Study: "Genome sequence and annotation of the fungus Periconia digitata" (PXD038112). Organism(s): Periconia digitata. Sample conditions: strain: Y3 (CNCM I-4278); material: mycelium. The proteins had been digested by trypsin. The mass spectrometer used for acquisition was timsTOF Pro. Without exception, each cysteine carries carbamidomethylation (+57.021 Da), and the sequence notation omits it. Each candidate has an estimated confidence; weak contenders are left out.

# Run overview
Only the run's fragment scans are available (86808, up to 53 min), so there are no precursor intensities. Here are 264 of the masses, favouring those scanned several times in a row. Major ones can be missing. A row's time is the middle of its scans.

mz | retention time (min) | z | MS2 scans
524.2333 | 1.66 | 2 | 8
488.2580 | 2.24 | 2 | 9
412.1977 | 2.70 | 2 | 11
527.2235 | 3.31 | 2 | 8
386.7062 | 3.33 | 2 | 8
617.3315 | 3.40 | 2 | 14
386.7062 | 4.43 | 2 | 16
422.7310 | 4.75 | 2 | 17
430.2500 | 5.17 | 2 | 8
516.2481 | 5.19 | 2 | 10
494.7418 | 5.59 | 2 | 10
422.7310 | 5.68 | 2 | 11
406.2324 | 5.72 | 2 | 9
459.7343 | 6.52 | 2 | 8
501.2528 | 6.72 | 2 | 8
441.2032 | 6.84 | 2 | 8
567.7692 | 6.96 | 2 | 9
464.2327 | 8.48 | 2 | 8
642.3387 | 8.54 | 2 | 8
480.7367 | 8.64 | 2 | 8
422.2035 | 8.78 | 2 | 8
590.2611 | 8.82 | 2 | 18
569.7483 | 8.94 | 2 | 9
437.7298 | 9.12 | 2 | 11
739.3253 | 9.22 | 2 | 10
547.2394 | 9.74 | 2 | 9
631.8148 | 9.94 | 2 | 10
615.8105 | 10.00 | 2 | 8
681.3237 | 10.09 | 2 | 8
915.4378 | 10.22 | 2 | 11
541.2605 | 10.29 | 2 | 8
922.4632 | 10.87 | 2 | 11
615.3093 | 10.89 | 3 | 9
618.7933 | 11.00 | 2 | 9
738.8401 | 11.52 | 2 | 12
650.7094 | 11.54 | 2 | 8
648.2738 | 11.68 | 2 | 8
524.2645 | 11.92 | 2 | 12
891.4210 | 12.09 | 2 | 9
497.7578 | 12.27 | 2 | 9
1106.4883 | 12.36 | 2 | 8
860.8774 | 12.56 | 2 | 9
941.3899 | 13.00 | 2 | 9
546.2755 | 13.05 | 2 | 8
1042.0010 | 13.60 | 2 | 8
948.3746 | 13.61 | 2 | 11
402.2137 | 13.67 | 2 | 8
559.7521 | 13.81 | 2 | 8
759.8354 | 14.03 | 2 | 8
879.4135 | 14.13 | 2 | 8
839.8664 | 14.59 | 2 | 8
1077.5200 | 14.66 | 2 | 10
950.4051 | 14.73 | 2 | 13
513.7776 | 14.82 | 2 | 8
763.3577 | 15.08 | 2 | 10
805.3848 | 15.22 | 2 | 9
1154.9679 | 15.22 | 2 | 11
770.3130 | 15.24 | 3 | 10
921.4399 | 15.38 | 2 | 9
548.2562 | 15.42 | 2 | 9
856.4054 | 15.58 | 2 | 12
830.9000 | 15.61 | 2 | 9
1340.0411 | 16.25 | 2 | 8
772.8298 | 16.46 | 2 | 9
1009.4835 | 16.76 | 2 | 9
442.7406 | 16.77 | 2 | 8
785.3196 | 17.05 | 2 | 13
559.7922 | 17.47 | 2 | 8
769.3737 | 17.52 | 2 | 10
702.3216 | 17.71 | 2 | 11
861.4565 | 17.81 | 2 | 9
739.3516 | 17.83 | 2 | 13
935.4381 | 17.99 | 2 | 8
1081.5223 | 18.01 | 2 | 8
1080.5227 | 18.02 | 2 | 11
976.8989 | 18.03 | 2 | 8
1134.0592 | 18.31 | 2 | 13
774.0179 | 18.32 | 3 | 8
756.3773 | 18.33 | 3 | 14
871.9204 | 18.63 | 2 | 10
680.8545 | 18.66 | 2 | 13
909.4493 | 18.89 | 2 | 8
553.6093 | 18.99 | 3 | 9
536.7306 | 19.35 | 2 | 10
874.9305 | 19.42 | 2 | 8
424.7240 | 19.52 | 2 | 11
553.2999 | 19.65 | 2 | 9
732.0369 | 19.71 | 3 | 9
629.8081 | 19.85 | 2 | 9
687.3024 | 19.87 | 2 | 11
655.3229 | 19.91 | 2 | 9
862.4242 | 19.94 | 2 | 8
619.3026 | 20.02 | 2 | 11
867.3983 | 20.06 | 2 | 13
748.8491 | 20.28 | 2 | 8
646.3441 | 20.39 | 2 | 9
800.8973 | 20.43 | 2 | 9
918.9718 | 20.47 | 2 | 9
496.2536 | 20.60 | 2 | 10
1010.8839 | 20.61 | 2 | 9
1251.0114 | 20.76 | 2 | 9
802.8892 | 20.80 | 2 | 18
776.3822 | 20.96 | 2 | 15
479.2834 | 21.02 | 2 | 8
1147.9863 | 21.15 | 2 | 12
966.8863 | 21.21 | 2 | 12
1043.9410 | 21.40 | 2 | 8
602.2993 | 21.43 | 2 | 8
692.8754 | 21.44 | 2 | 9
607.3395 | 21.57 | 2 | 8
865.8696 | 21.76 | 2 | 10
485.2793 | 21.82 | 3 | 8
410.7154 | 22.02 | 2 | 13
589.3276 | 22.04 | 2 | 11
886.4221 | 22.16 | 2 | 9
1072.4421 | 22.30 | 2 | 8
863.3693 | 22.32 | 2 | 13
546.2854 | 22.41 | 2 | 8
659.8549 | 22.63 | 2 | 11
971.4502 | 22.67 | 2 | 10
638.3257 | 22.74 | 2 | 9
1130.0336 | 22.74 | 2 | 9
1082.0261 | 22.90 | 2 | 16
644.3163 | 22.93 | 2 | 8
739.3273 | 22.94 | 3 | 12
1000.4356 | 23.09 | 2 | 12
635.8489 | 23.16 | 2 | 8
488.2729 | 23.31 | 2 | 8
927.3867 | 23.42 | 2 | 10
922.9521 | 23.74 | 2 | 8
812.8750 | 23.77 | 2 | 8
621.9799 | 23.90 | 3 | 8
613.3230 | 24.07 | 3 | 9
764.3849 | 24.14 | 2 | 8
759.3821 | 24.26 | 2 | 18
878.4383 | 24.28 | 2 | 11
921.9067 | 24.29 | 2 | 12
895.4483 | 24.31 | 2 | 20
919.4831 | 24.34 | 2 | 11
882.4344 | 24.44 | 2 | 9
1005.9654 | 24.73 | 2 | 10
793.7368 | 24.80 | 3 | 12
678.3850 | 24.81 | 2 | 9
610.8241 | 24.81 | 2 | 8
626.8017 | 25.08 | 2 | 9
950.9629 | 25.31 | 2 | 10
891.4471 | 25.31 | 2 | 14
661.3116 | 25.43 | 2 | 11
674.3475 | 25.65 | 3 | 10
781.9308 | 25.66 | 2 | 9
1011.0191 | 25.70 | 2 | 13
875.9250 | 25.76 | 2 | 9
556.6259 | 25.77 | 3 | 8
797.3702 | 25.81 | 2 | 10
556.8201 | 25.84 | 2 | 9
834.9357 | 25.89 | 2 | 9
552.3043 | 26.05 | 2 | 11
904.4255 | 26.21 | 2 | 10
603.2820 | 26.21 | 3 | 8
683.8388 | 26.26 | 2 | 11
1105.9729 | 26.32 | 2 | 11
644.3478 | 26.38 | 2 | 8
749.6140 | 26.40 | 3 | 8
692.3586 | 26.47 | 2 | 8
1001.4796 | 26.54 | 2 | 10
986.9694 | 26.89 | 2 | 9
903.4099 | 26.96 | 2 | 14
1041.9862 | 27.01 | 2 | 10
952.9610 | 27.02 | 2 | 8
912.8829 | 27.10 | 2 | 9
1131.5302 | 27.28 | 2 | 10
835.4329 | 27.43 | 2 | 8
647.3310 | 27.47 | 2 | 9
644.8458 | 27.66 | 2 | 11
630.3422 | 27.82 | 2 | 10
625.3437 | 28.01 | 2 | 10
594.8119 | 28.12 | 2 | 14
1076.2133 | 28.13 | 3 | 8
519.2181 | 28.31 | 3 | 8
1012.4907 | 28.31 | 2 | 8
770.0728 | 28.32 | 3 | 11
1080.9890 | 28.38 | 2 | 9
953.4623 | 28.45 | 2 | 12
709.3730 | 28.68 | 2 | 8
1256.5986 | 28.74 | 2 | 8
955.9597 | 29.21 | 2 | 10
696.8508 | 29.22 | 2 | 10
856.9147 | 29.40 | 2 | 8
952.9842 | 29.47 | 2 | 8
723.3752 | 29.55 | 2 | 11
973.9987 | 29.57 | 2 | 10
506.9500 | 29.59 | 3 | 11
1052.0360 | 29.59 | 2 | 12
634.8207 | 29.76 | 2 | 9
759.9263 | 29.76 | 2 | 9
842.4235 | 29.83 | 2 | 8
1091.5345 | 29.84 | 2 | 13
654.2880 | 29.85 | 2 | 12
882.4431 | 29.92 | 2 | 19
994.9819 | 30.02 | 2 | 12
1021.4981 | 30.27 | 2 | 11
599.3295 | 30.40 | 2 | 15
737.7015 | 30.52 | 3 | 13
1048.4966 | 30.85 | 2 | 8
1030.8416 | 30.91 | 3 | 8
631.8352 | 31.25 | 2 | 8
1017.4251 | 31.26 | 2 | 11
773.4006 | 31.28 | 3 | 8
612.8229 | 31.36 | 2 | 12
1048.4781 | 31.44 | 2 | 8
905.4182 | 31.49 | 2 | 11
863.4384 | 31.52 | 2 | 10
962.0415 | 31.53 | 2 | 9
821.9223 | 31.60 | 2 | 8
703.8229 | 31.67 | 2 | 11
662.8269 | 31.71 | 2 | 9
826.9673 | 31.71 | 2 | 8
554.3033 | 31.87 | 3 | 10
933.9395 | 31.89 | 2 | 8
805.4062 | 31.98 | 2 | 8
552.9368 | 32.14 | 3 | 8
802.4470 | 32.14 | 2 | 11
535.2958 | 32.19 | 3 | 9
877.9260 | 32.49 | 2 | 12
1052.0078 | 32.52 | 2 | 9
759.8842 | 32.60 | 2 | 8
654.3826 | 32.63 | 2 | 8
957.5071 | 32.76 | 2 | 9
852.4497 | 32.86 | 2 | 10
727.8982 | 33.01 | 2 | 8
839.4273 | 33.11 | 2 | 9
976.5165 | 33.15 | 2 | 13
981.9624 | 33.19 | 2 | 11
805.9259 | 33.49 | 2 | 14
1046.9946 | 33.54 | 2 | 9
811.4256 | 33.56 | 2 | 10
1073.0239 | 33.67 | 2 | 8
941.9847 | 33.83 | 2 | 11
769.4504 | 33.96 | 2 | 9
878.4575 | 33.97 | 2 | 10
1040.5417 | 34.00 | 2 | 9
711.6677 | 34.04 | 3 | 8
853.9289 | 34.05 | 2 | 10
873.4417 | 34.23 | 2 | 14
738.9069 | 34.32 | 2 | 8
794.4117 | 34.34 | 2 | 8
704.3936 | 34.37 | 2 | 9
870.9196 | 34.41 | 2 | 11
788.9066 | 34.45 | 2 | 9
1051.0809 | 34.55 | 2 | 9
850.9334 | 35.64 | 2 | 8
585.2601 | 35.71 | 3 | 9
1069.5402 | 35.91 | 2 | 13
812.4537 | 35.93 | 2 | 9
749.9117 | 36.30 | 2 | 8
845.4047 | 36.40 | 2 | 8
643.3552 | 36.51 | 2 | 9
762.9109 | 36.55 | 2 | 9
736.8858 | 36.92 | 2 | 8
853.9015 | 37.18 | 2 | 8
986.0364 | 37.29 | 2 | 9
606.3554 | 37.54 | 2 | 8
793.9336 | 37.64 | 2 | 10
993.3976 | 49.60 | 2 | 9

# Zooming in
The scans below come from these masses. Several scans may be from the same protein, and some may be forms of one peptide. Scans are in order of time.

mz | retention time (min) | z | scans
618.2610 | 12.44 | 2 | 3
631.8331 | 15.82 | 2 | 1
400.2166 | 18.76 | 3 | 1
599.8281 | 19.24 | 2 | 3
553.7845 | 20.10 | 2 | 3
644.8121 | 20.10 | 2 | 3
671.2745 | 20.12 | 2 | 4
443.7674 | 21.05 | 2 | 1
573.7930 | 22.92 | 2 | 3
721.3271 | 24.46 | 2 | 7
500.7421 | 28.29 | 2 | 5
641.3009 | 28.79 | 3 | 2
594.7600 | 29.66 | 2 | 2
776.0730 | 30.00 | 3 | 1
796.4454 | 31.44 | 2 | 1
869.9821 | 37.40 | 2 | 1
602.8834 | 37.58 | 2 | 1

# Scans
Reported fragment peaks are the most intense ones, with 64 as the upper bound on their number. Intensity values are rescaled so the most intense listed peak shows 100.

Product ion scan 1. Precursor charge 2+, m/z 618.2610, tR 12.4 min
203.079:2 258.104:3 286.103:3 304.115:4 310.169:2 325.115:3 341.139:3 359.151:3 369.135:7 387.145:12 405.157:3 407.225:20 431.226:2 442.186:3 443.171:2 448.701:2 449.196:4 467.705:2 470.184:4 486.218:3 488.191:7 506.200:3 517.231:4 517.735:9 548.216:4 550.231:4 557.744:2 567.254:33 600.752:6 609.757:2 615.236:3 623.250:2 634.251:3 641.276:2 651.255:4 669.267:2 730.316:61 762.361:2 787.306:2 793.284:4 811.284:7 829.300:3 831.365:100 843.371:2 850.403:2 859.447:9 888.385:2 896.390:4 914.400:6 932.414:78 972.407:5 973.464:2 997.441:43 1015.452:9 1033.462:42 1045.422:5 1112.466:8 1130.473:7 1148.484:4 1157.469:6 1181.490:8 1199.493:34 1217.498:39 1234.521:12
Best match: SDTTTYCPYK
How sure: very strong
Lower-ranked matches: none close
Source protein: DUF427 domain-containing protein (PDIGIT_LOCUS5285, A0A9W4UBE0)
Labelled peaks: b3-18 286.103, b3 304.115, y2 310.169, b4-18 387.145, b4 405.157, y3 407.225, b5-18 488.191, b5 506.200, y8(2+) 517.231, y4-17 550.231, y4 567.254, precursor-17(2+) 609.757, a6 641.276, b6-18 651.255, b6 669.267, y5 730.316, b7-18 811.284, b7 829.300, y6 831.365, y7-18 914.400, y7 932.414, y8-18 1015.452, y8 1033.462, y9-18 1130.473, y9 1148.484

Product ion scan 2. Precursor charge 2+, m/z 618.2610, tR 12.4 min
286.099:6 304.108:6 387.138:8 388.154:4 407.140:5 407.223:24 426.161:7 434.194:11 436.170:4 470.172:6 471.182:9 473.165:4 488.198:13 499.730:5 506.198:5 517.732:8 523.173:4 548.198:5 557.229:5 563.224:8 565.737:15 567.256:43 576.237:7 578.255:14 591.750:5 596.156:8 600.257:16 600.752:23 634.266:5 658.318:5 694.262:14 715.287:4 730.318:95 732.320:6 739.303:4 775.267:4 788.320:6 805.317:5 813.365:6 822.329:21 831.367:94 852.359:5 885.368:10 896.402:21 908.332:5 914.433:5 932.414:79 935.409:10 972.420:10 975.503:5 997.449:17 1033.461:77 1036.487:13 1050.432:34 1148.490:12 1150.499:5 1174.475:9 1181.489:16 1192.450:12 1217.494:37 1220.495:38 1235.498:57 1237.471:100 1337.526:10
Same precursor as scan 1 and at about the same time. Shared peaks include scan 1's y3, y4, y5, y6, y7, y8 and y9.
Best match: SDTTTYCPYK
How sure: very strong
Lower-ranked matches: none close
Source protein: DUF427 domain-containing protein (PDIGIT_LOCUS5285, A0A9W4UBE0)
Labelled peaks: b3-18 286.099, y3 407.223, b5-18 488.198, y9-18(2+) 565.737, y4 567.256, y5 730.318, y6 831.367, b8-18 908.332, y7 932.414, y8 1033.461, y9 1148.490

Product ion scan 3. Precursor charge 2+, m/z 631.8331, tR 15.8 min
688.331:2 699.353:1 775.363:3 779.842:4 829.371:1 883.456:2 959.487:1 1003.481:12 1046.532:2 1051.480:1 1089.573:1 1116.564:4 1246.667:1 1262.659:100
Best match: RFPASESVEIK
How sure: very strong
Lower-ranked matches: none close
Source protein: DUF427 domain-containing protein (PDIGIT_LOCUS5285, A0A9W4UBE0)
Labelled peaks: b6 688.331, b7 775.363, y9 959.487, b9 1003.481, b10 1116.564, precursor 1262.659

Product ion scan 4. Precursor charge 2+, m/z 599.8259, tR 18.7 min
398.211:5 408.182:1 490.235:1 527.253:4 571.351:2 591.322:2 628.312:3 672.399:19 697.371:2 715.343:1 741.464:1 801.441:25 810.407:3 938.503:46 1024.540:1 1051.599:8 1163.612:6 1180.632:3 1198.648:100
Best match: FLHETSLPVR
How sure: very strong
Lower-ranked matches: none close
Source protein: DUF427 domain-containing protein (PDIGIT_LOCUS5285, A0A9W4UBE0)
Labelled peaks: b3 398.211, b4 527.253, y5 571.351, precursor-17(2+) 591.322, b5 628.312, y6 672.399, b6 715.343, y7 801.441, b7-18 810.407, y8 938.503, b9 1024.540, y9 1051.599, precursor 1198.648

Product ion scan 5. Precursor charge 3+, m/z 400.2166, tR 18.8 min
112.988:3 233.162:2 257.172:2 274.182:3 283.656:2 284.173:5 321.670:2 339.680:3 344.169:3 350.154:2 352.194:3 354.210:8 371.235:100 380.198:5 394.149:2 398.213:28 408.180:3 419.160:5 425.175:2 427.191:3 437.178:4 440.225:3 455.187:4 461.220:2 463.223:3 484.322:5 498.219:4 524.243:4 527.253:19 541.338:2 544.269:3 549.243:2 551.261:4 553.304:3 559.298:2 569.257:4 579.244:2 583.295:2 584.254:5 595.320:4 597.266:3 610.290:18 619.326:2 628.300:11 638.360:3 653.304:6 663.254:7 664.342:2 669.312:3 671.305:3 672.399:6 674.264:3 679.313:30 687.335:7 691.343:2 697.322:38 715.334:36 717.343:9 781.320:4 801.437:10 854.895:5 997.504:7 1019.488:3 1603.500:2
Same neutral mass as scan 4, in a different charge state and at about the same time. Shared peaks include that scan's b3, b4, b5, b6, y6 and y7.
Best match: FLHETSLPVR
How sure: very strong
Lower-ranked matches: none close
Source protein: DUF427 domain-containing protein (PDIGIT_LOCUS5285, A0A9W4UBE0)
Labelled peaks: a2 233.162, y2 274.182, y3-17 354.210, y3 371.235, b3-18 380.198, b3 398.213, y4 484.322, b4 527.253, b5-18 610.290, b5 628.300, y6 672.399, a6 687.335, b6-18 697.322, b6 715.334, y7 801.437

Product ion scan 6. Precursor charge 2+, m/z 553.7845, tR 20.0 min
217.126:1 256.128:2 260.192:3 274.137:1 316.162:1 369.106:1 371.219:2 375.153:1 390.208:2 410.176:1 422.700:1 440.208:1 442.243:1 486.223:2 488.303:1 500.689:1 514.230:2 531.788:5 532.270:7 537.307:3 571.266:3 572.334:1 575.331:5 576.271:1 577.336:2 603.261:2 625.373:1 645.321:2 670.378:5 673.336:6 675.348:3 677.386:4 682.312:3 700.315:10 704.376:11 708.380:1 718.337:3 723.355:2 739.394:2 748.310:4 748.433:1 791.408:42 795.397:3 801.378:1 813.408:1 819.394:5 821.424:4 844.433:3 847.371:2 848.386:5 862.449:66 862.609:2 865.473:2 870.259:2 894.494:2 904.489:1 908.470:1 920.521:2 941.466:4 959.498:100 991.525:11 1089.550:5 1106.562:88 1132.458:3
Best match: FPASESVEIK
How sure: very strong
Lower-ranked matches: none close
Source protein: DUF427 domain-containing protein (PDIGIT_LOCUS5285, A0A9W4UBE0)
Labelled peaks: internal PAS 256.128, y2 260.192, b3 316.162, y3-18 371.219, y4 488.303, b5-18 514.230, internal PASESV 571.266, y5 575.331, b7-18 700.315, y6 704.376, b7 718.337, y7 791.408, y8-18 844.433, b8 847.371, y8 862.449, y9-18 941.466, y9 959.498, precursor 1106.562

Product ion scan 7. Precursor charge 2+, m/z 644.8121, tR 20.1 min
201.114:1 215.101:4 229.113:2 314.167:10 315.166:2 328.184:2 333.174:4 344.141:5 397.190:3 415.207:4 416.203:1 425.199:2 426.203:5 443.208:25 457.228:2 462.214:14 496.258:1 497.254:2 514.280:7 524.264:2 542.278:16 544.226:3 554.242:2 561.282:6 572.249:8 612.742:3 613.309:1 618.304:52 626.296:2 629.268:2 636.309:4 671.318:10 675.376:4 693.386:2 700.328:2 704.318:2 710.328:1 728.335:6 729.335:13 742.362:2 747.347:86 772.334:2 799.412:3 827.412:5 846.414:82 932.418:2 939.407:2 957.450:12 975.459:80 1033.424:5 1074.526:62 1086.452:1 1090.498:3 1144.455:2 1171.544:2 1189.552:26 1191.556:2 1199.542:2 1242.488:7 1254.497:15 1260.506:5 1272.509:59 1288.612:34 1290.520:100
Best match: VDVEVEGVEEGK
How sure: very strong
Lower-ranked matches: none close
Source protein: DUF427 domain-containing protein (PDIGIT_LOCUS5285, A0A9W4UBE0)
Labelled peaks: b2 215.101, b3 314.167, y3-18 315.166, internal VEV 328.184, y3 333.174, internal DVE 344.141, b4-18 425.199, b4 443.208, internal VEVE 457.228, y4 462.214, a5 514.280, b5-18 524.264, b5 542.278, y5 561.282, y6 618.304, precursor-17(2+) 636.309, b6 671.318, b7-18 710.328, b7 728.335, y7-18 729.335, y7 747.347, a8 799.412, b8 827.412, y8 846.414, y9-18 957.450, y9 975.459, y10 1074.526, y11-18 1171.544, y11 1189.552, precursor 1288.612

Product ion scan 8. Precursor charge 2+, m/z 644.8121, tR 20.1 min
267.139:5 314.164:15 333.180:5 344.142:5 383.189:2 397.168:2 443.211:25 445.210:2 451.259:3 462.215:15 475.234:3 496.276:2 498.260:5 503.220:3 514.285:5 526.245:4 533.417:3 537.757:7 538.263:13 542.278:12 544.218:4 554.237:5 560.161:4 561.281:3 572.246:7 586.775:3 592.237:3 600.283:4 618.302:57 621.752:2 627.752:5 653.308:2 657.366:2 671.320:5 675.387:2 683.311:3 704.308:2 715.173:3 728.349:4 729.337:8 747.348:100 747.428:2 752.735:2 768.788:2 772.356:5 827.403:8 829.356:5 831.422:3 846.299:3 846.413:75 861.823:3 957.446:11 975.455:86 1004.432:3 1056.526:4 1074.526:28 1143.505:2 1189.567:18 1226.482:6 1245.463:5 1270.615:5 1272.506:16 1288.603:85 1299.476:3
The same precursor as scan 7 and at about the same time. The peaks in common include scan 7's y4, y5, y6, y7, y8, y9, y10 and y11.
Best match: VDVEVEGVEEGK
How sure: very strong
Lower-ranked matches: none close
Source protein: DUF427 domain-containing protein (PDIGIT_LOCUS5285, A0A9W4UBE0)
Labelled peaks: b3 314.164, y3 333.180, internal DVE 344.142, b4 443.211, y4 462.215, a5 514.285, y10(2+) 537.757, b5 542.278, y5 561.281, y6 618.302, b6-18 653.308, b6 671.320, b7 728.349, y7-18 729.337, y7 747.348, b8 827.403, y8 846.413, y9-18 957.446, y9 975.455, y10-18 1056.526, y10 1074.526, y11 1189.567

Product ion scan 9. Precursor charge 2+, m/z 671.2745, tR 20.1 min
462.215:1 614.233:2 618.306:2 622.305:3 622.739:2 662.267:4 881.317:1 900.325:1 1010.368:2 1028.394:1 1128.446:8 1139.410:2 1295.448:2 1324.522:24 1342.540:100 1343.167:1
Best match: VDVEVEGVEEGK + an iron(III) ion in place of three protons (+52.911 Da) (site open)
How sure: weak
Lower-ranked matches: none close
Source protein: DUF427 domain-containing protein (PDIGIT_LOCUS5285, A0A9W4UBE0), if the peptide is right
Labelled peaks: y4 462.215, y6 618.306, precursor-18(2+) 662.267, y9-18 1010.368, y9 1028.394

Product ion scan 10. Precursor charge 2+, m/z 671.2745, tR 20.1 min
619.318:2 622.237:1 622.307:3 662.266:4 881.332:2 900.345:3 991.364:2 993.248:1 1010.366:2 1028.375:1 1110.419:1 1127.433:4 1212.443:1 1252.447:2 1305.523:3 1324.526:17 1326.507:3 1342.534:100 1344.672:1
Best match: VDVEVEGVEEGK, carrying an iron(III) ion in place of three protons (+52.911 Da) at an undetermined site
How sure: weak
Lower-ranked matches: none close
Source protein: DUF427 domain-containing protein (PDIGIT_LOCUS5285, A0A9W4UBE0), if the peptide is right
Labelled peaks: precursor-18(2+) 662.266, y8-18 881.332, b9-18 991.364, y9-18 1010.366, y9 1028.375, y10-17 1110.419, y10 1127.433

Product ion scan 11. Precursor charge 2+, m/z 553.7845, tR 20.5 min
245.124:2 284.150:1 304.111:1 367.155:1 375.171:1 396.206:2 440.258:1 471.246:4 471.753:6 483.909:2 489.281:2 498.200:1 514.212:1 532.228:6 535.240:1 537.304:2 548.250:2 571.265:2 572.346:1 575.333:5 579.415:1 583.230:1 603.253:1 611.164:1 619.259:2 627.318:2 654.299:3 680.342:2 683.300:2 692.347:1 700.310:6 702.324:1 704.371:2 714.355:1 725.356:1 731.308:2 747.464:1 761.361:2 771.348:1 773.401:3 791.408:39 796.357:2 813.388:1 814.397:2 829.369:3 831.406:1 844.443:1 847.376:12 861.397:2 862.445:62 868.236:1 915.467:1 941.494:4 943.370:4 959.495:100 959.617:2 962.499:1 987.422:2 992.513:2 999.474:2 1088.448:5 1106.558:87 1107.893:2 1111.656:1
The same precursor as scan 6. The peaks in common include that scan's b8, y5, y6, y7, y8 and y9.
Best match: FPASESVEIK
How sure: very strong
Lower-ranked matches: none close
Source protein: DUF427 domain-containing protein (PDIGIT_LOCUS5285, A0A9W4UBE0)
Labelled peaks: b2 245.124, internal SES 304.111, y7(2+) 396.206, y9-18(2+) 471.246, b5 532.228, internal PASESV 571.265, y5 575.333, b6 619.259, y6 704.371, y7-18 773.401, y7 791.408, b8-18 829.369, y8-18 844.443, b8 847.376, y8 862.445, y9-18 941.494, y9 959.495, precursor 1106.558

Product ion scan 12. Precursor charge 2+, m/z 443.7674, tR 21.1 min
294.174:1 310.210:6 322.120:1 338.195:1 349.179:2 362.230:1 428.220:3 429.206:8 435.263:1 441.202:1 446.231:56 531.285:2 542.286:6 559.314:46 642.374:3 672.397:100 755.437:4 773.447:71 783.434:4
Best match: ITILPSSR
How sure: very strong
Lower-ranked matches: none close
Source protein: DUF427 domain-containing protein (PDIGIT_LOCUS5285, A0A9W4UBE0)
Labelled peaks: b3-18 310.210, y3 349.179, y4-18 428.220, y4-17 429.206, y4 446.231, y5-17 542.286, y5 559.314, y6 672.397, y7-18 755.437, y7 773.447

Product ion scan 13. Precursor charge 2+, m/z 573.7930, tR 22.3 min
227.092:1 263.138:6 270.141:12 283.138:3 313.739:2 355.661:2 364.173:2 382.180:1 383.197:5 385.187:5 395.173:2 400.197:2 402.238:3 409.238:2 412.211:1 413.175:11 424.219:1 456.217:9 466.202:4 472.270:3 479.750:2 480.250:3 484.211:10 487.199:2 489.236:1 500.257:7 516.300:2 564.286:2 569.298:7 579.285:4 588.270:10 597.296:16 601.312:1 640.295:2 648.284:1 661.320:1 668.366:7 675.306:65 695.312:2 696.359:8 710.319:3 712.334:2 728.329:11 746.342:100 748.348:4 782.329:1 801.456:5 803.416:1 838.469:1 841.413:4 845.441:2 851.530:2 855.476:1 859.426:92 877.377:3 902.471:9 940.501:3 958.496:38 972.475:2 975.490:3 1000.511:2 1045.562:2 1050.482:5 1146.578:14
Best match: STVLASTSHPF
How sure: very strong
Lower-ranked matches: none close
Source protein: DUF427 domain-containing protein (PDIGIT_LOCUS5285, A0A9W4UBE0)
Labelled peaks: y2 263.138, b3-18 270.141, y3 400.197, internal STSH 413.175, b5 472.270, y9(2+) 479.750, y5 588.270, y6 675.306, y7-18 728.329, y7 746.342, y8-18 841.413, y8 859.426, y9 958.496, precursor 1146.578

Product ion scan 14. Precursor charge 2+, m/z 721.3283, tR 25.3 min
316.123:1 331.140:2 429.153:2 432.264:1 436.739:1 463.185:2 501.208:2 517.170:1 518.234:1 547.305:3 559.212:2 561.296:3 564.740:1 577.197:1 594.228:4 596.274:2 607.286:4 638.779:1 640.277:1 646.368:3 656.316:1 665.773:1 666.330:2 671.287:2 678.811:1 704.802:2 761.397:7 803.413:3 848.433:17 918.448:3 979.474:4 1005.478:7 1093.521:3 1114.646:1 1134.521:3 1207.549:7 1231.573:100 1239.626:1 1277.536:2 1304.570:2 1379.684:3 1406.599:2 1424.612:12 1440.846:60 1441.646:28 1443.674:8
Best match: FSNNMSDVDALTK
How sure: very strong
Lower-ranked matches: none close
Source protein: DUF427 domain-containing protein (PDIGIT_LOCUS5285, A0A9W4UBE0)
Labelled peaks: b3-18 331.140, b4 463.185, y5 547.305, b5-17 577.197, b5 594.228, y12-18(2+) 638.779, y6 646.368, y7 761.397, y8 848.433, y9 979.474, y10 1093.521, y11 1207.549, b12-18 1277.536, precursor 1441.646

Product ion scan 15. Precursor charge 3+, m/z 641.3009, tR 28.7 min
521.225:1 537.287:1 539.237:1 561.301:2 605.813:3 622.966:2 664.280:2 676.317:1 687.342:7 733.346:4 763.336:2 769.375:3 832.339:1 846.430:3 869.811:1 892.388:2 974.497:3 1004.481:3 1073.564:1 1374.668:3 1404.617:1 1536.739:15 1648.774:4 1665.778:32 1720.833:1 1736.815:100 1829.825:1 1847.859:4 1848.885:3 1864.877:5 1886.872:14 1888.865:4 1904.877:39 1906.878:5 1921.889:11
Best match: GQAEYYHVQIGDEVWK
How sure: very strong
Lower-ranked matches: none close
Source protein: DUF427 domain-containing protein (PDIGIT_LOCUS5285, A0A9W4UBE0)
Labelled peaks: y9(2+) 537.287, y4 561.301, y10(2+) 605.813, y11(2+) 687.342, y6 733.346, y7 846.430, y8 974.497, y9 1073.564, y12 1536.739, y13 1665.778, y14 1736.815, y15-17 1847.859, y15 1864.877, precursor 1921.889

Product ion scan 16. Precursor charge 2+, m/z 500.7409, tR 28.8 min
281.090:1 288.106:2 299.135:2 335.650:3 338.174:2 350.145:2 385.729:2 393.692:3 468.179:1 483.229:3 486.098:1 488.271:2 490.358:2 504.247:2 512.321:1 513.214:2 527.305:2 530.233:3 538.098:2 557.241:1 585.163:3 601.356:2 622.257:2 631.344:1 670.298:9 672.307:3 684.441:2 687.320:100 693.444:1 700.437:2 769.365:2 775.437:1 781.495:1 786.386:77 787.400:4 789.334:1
Best match: unidentified

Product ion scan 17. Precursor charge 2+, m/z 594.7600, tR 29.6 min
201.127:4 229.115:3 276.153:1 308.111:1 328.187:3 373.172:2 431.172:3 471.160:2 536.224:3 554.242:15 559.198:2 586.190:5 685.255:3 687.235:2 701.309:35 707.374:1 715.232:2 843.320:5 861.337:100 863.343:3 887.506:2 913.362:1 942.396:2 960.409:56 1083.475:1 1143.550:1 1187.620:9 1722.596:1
Best match: DLVCFYDEK
How sure: very strong
Lower-ranked matches: none close
Source protein: DUF427 domain-containing protein (PDIGIT_LOCUS5285, A0A9W4UBE0)
Labelled peaks: b2 229.115, y2 276.153, b3 328.187, y3-18 373.172, y6(2+) 431.172, y4-18 536.224, y4 554.242, internal CFYD 586.190, y5 701.309, y6-18 843.320, y6 861.337, b7 913.362, y7-18 942.396, y7 960.409

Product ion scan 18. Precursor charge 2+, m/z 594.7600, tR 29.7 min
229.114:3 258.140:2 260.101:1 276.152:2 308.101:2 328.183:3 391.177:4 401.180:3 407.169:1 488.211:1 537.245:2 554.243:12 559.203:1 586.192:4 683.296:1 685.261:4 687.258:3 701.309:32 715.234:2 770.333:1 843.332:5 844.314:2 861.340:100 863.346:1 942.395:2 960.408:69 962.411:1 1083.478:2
The same precursor as scan 17 and at about the same time. The peaks in common include that scan's b2, b3, y2, y4, y5, y6 and y7.
Best match: DLVCFYDEK
How sure: very strong
Lower-ranked matches: none close
Source protein: DUF427 domain-containing protein (PDIGIT_LOCUS5285, A0A9W4UBE0)
Labelled peaks: b2 229.114, y2-18 258.140, internal VC 260.101, y2 276.152, internal CF 308.101, b3 328.183, y3 391.177, internal VCF 407.169, b4 488.211, y8(2+) 537.245, y4 554.243, internal CFYD 586.192, y5-18 683.296, y5 701.309, y6-18 843.332, y6-17 844.314, y6 861.340, y7-18 942.395, y7 960.408

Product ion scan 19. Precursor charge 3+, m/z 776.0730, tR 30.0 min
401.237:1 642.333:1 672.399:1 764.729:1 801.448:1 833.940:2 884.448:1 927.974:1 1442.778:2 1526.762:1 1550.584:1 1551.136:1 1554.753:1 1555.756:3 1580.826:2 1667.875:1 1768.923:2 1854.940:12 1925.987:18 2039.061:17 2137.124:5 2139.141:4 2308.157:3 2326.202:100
Relative to scan 13, the neutral mass is about 1179.63 Da heavier. Shifted by that mass: that scan's y2 to 1442.778 (y12 here), y6 to 1854.940 (y16 here), y7 to 1925.987 (y17 here), y8 to 2039.061 (y18 here).
Best match: STVLASTSHPFFLHETSLPVR
How sure: strong
Lower-ranked matches: none close
Source protein: DUF427 domain-containing protein (PDIGIT_LOCUS5285, A0A9W4UBE0)
Labelled peaks: b4 401.237, b7-18 642.333, y6 672.399, y7 801.448, y14(2+) 833.940, b9 884.448, y16(2+) 927.974, y12 1442.778, y16 1854.940, y17 1925.987, y18 2039.061, precursor 2326.202

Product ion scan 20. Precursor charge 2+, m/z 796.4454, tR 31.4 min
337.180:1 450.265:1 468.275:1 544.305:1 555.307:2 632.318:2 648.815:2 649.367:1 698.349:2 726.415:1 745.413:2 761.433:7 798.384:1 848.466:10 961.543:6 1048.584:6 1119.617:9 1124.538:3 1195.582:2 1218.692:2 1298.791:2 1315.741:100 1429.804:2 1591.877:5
Best match: YIPVASLSPTTTLTK
How sure: very strong
Lower-ranked matches: none close
Source protein: DUF427 domain-containing protein (PDIGIT_LOCUS5285, A0A9W4UBE0)
Labelled peaks: internal PVASL 468.275, b5 544.305, internal PVASLS 555.307, y13-18(2+) 649.367, b7-18 726.415, y7 761.433, y8 848.466, y9 961.543, y10 1048.584, y11 1119.617, y12 1218.692, y13 1315.741, precursor 1591.877

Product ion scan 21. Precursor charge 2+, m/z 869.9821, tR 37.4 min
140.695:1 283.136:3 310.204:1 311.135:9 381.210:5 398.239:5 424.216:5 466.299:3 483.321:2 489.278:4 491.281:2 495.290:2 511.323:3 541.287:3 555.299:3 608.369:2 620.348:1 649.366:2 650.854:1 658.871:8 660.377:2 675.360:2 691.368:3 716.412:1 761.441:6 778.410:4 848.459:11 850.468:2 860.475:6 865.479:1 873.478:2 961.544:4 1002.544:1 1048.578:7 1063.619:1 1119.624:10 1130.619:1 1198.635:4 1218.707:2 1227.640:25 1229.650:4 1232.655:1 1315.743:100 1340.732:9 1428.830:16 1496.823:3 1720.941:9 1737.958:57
Compared with scan 20, this peptide measures about 147.07 Da heavier. Shared peaks include that scan's y7, y8, y9, y10, y11, y12 and y13. Shifted by that mass: scan 20's b5 to 691.368 (b6 here).
Best match: FYIPVASLSPTTTLTK
How sure: very strong
Lower-ranked matches: none close
Source protein: DUF427 domain-containing protein (PDIGIT_LOCUS5285, A0A9W4UBE0)
Labelled peaks: b2 311.135, b3 424.216, b5 620.348, y13-18(2+) 649.366, b6 691.368, y7 761.441, b7 778.410, y8 848.459, b8-18 873.478, y9 961.544, y10 1048.578, y11 1119.624, y12 1218.707, y13 1315.743, y14 1428.830

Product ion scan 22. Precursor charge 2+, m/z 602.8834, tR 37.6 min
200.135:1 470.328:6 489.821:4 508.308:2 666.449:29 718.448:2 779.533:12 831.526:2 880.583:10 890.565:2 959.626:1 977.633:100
Best match: NIPTLPVPLLK
How sure: very strong
Lower-ranked matches: none close
Source protein: DUF427 domain-containing protein (PDIGIT_LOCUS5285, A0A9W4UBE0)
Labelled peaks: a2 200.135, y4 470.328, internal PTLPV 508.308, y6 666.449, y7 779.533, y8 880.583, y9-18 959.626, y9 977.633

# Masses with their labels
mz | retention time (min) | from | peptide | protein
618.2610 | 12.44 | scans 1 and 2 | SDTTTYCPYK | DUF427 domain-containing protein (A0A9W4UBE0)
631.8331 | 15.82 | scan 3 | RFPASESVEIK | DUF427 domain-containing protein (A0A9W4UBE0)
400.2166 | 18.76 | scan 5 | FLHETSLPVR | DUF427 domain-containing protein (A0A9W4UBE0)
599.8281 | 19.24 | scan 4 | FLHETSLPVR | DUF427 domain-containing protein (A0A9W4UBE0)
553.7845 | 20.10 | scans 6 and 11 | FPASESVEIK | DUF427 domain-containing protein (A0A9W4UBE0)
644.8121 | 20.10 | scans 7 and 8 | VDVEVEGVEEGK | DUF427 domain-containing protein (A0A9W4UBE0)
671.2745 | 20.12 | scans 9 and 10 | VDVEVEGVEEGK, carrying an iron(III) ion in place of three protons (+52.911 Da) at an undetermined site (only a guess) | DUF427 domain-containing protein (A0A9W4UBE0), if the peptide is right
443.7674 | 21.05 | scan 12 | ITILPSSR | DUF427 domain-containing protein (A0A9W4UBE0)
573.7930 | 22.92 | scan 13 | STVLASTSHPF | DUF427 domain-containing protein (A0A9W4UBE0)
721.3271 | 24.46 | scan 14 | FSNNMSDVDALTK | DUF427 domain-containing protein (A0A9W4UBE0)
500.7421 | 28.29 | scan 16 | unassigned | -
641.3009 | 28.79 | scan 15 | GQAEYYHVQIGDEVWK | DUF427 domain-containing protein (A0A9W4UBE0)
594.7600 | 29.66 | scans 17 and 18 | DLVCFYDEK | DUF427 domain-containing protein (A0A9W4UBE0)
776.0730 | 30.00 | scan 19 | STVLASTSHPFFLHETSLPVR | DUF427 domain-containing protein (A0A9W4UBE0)
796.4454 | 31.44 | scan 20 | YIPVASLSPTTTLTK | DUF427 domain-containing protein (A0A9W4UBE0)
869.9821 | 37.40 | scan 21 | FYIPVASLSPTTTLTK | DUF427 domain-containing protein (A0A9W4UBE0)
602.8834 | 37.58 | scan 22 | NIPTLPVPLLK | DUF427 domain-containing protein (A0A9W4UBE0)

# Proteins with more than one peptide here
- Scans 1, 2, 3, 4, 5, 6, 7, 8, 11, 12, 13, 14, 15, 17, 18, 19, 20, 21 and 22: 14 peptides of DUF427 domain-containing protein (PDIGIT_LOCUS5285, A0A9W4UBE0). These scans cover residues 62-74, 121-136, 174-184, 212-219, 227-247, 263-288 and 295-326 of its 326 residues. Scans 9 and 10 may belong here too.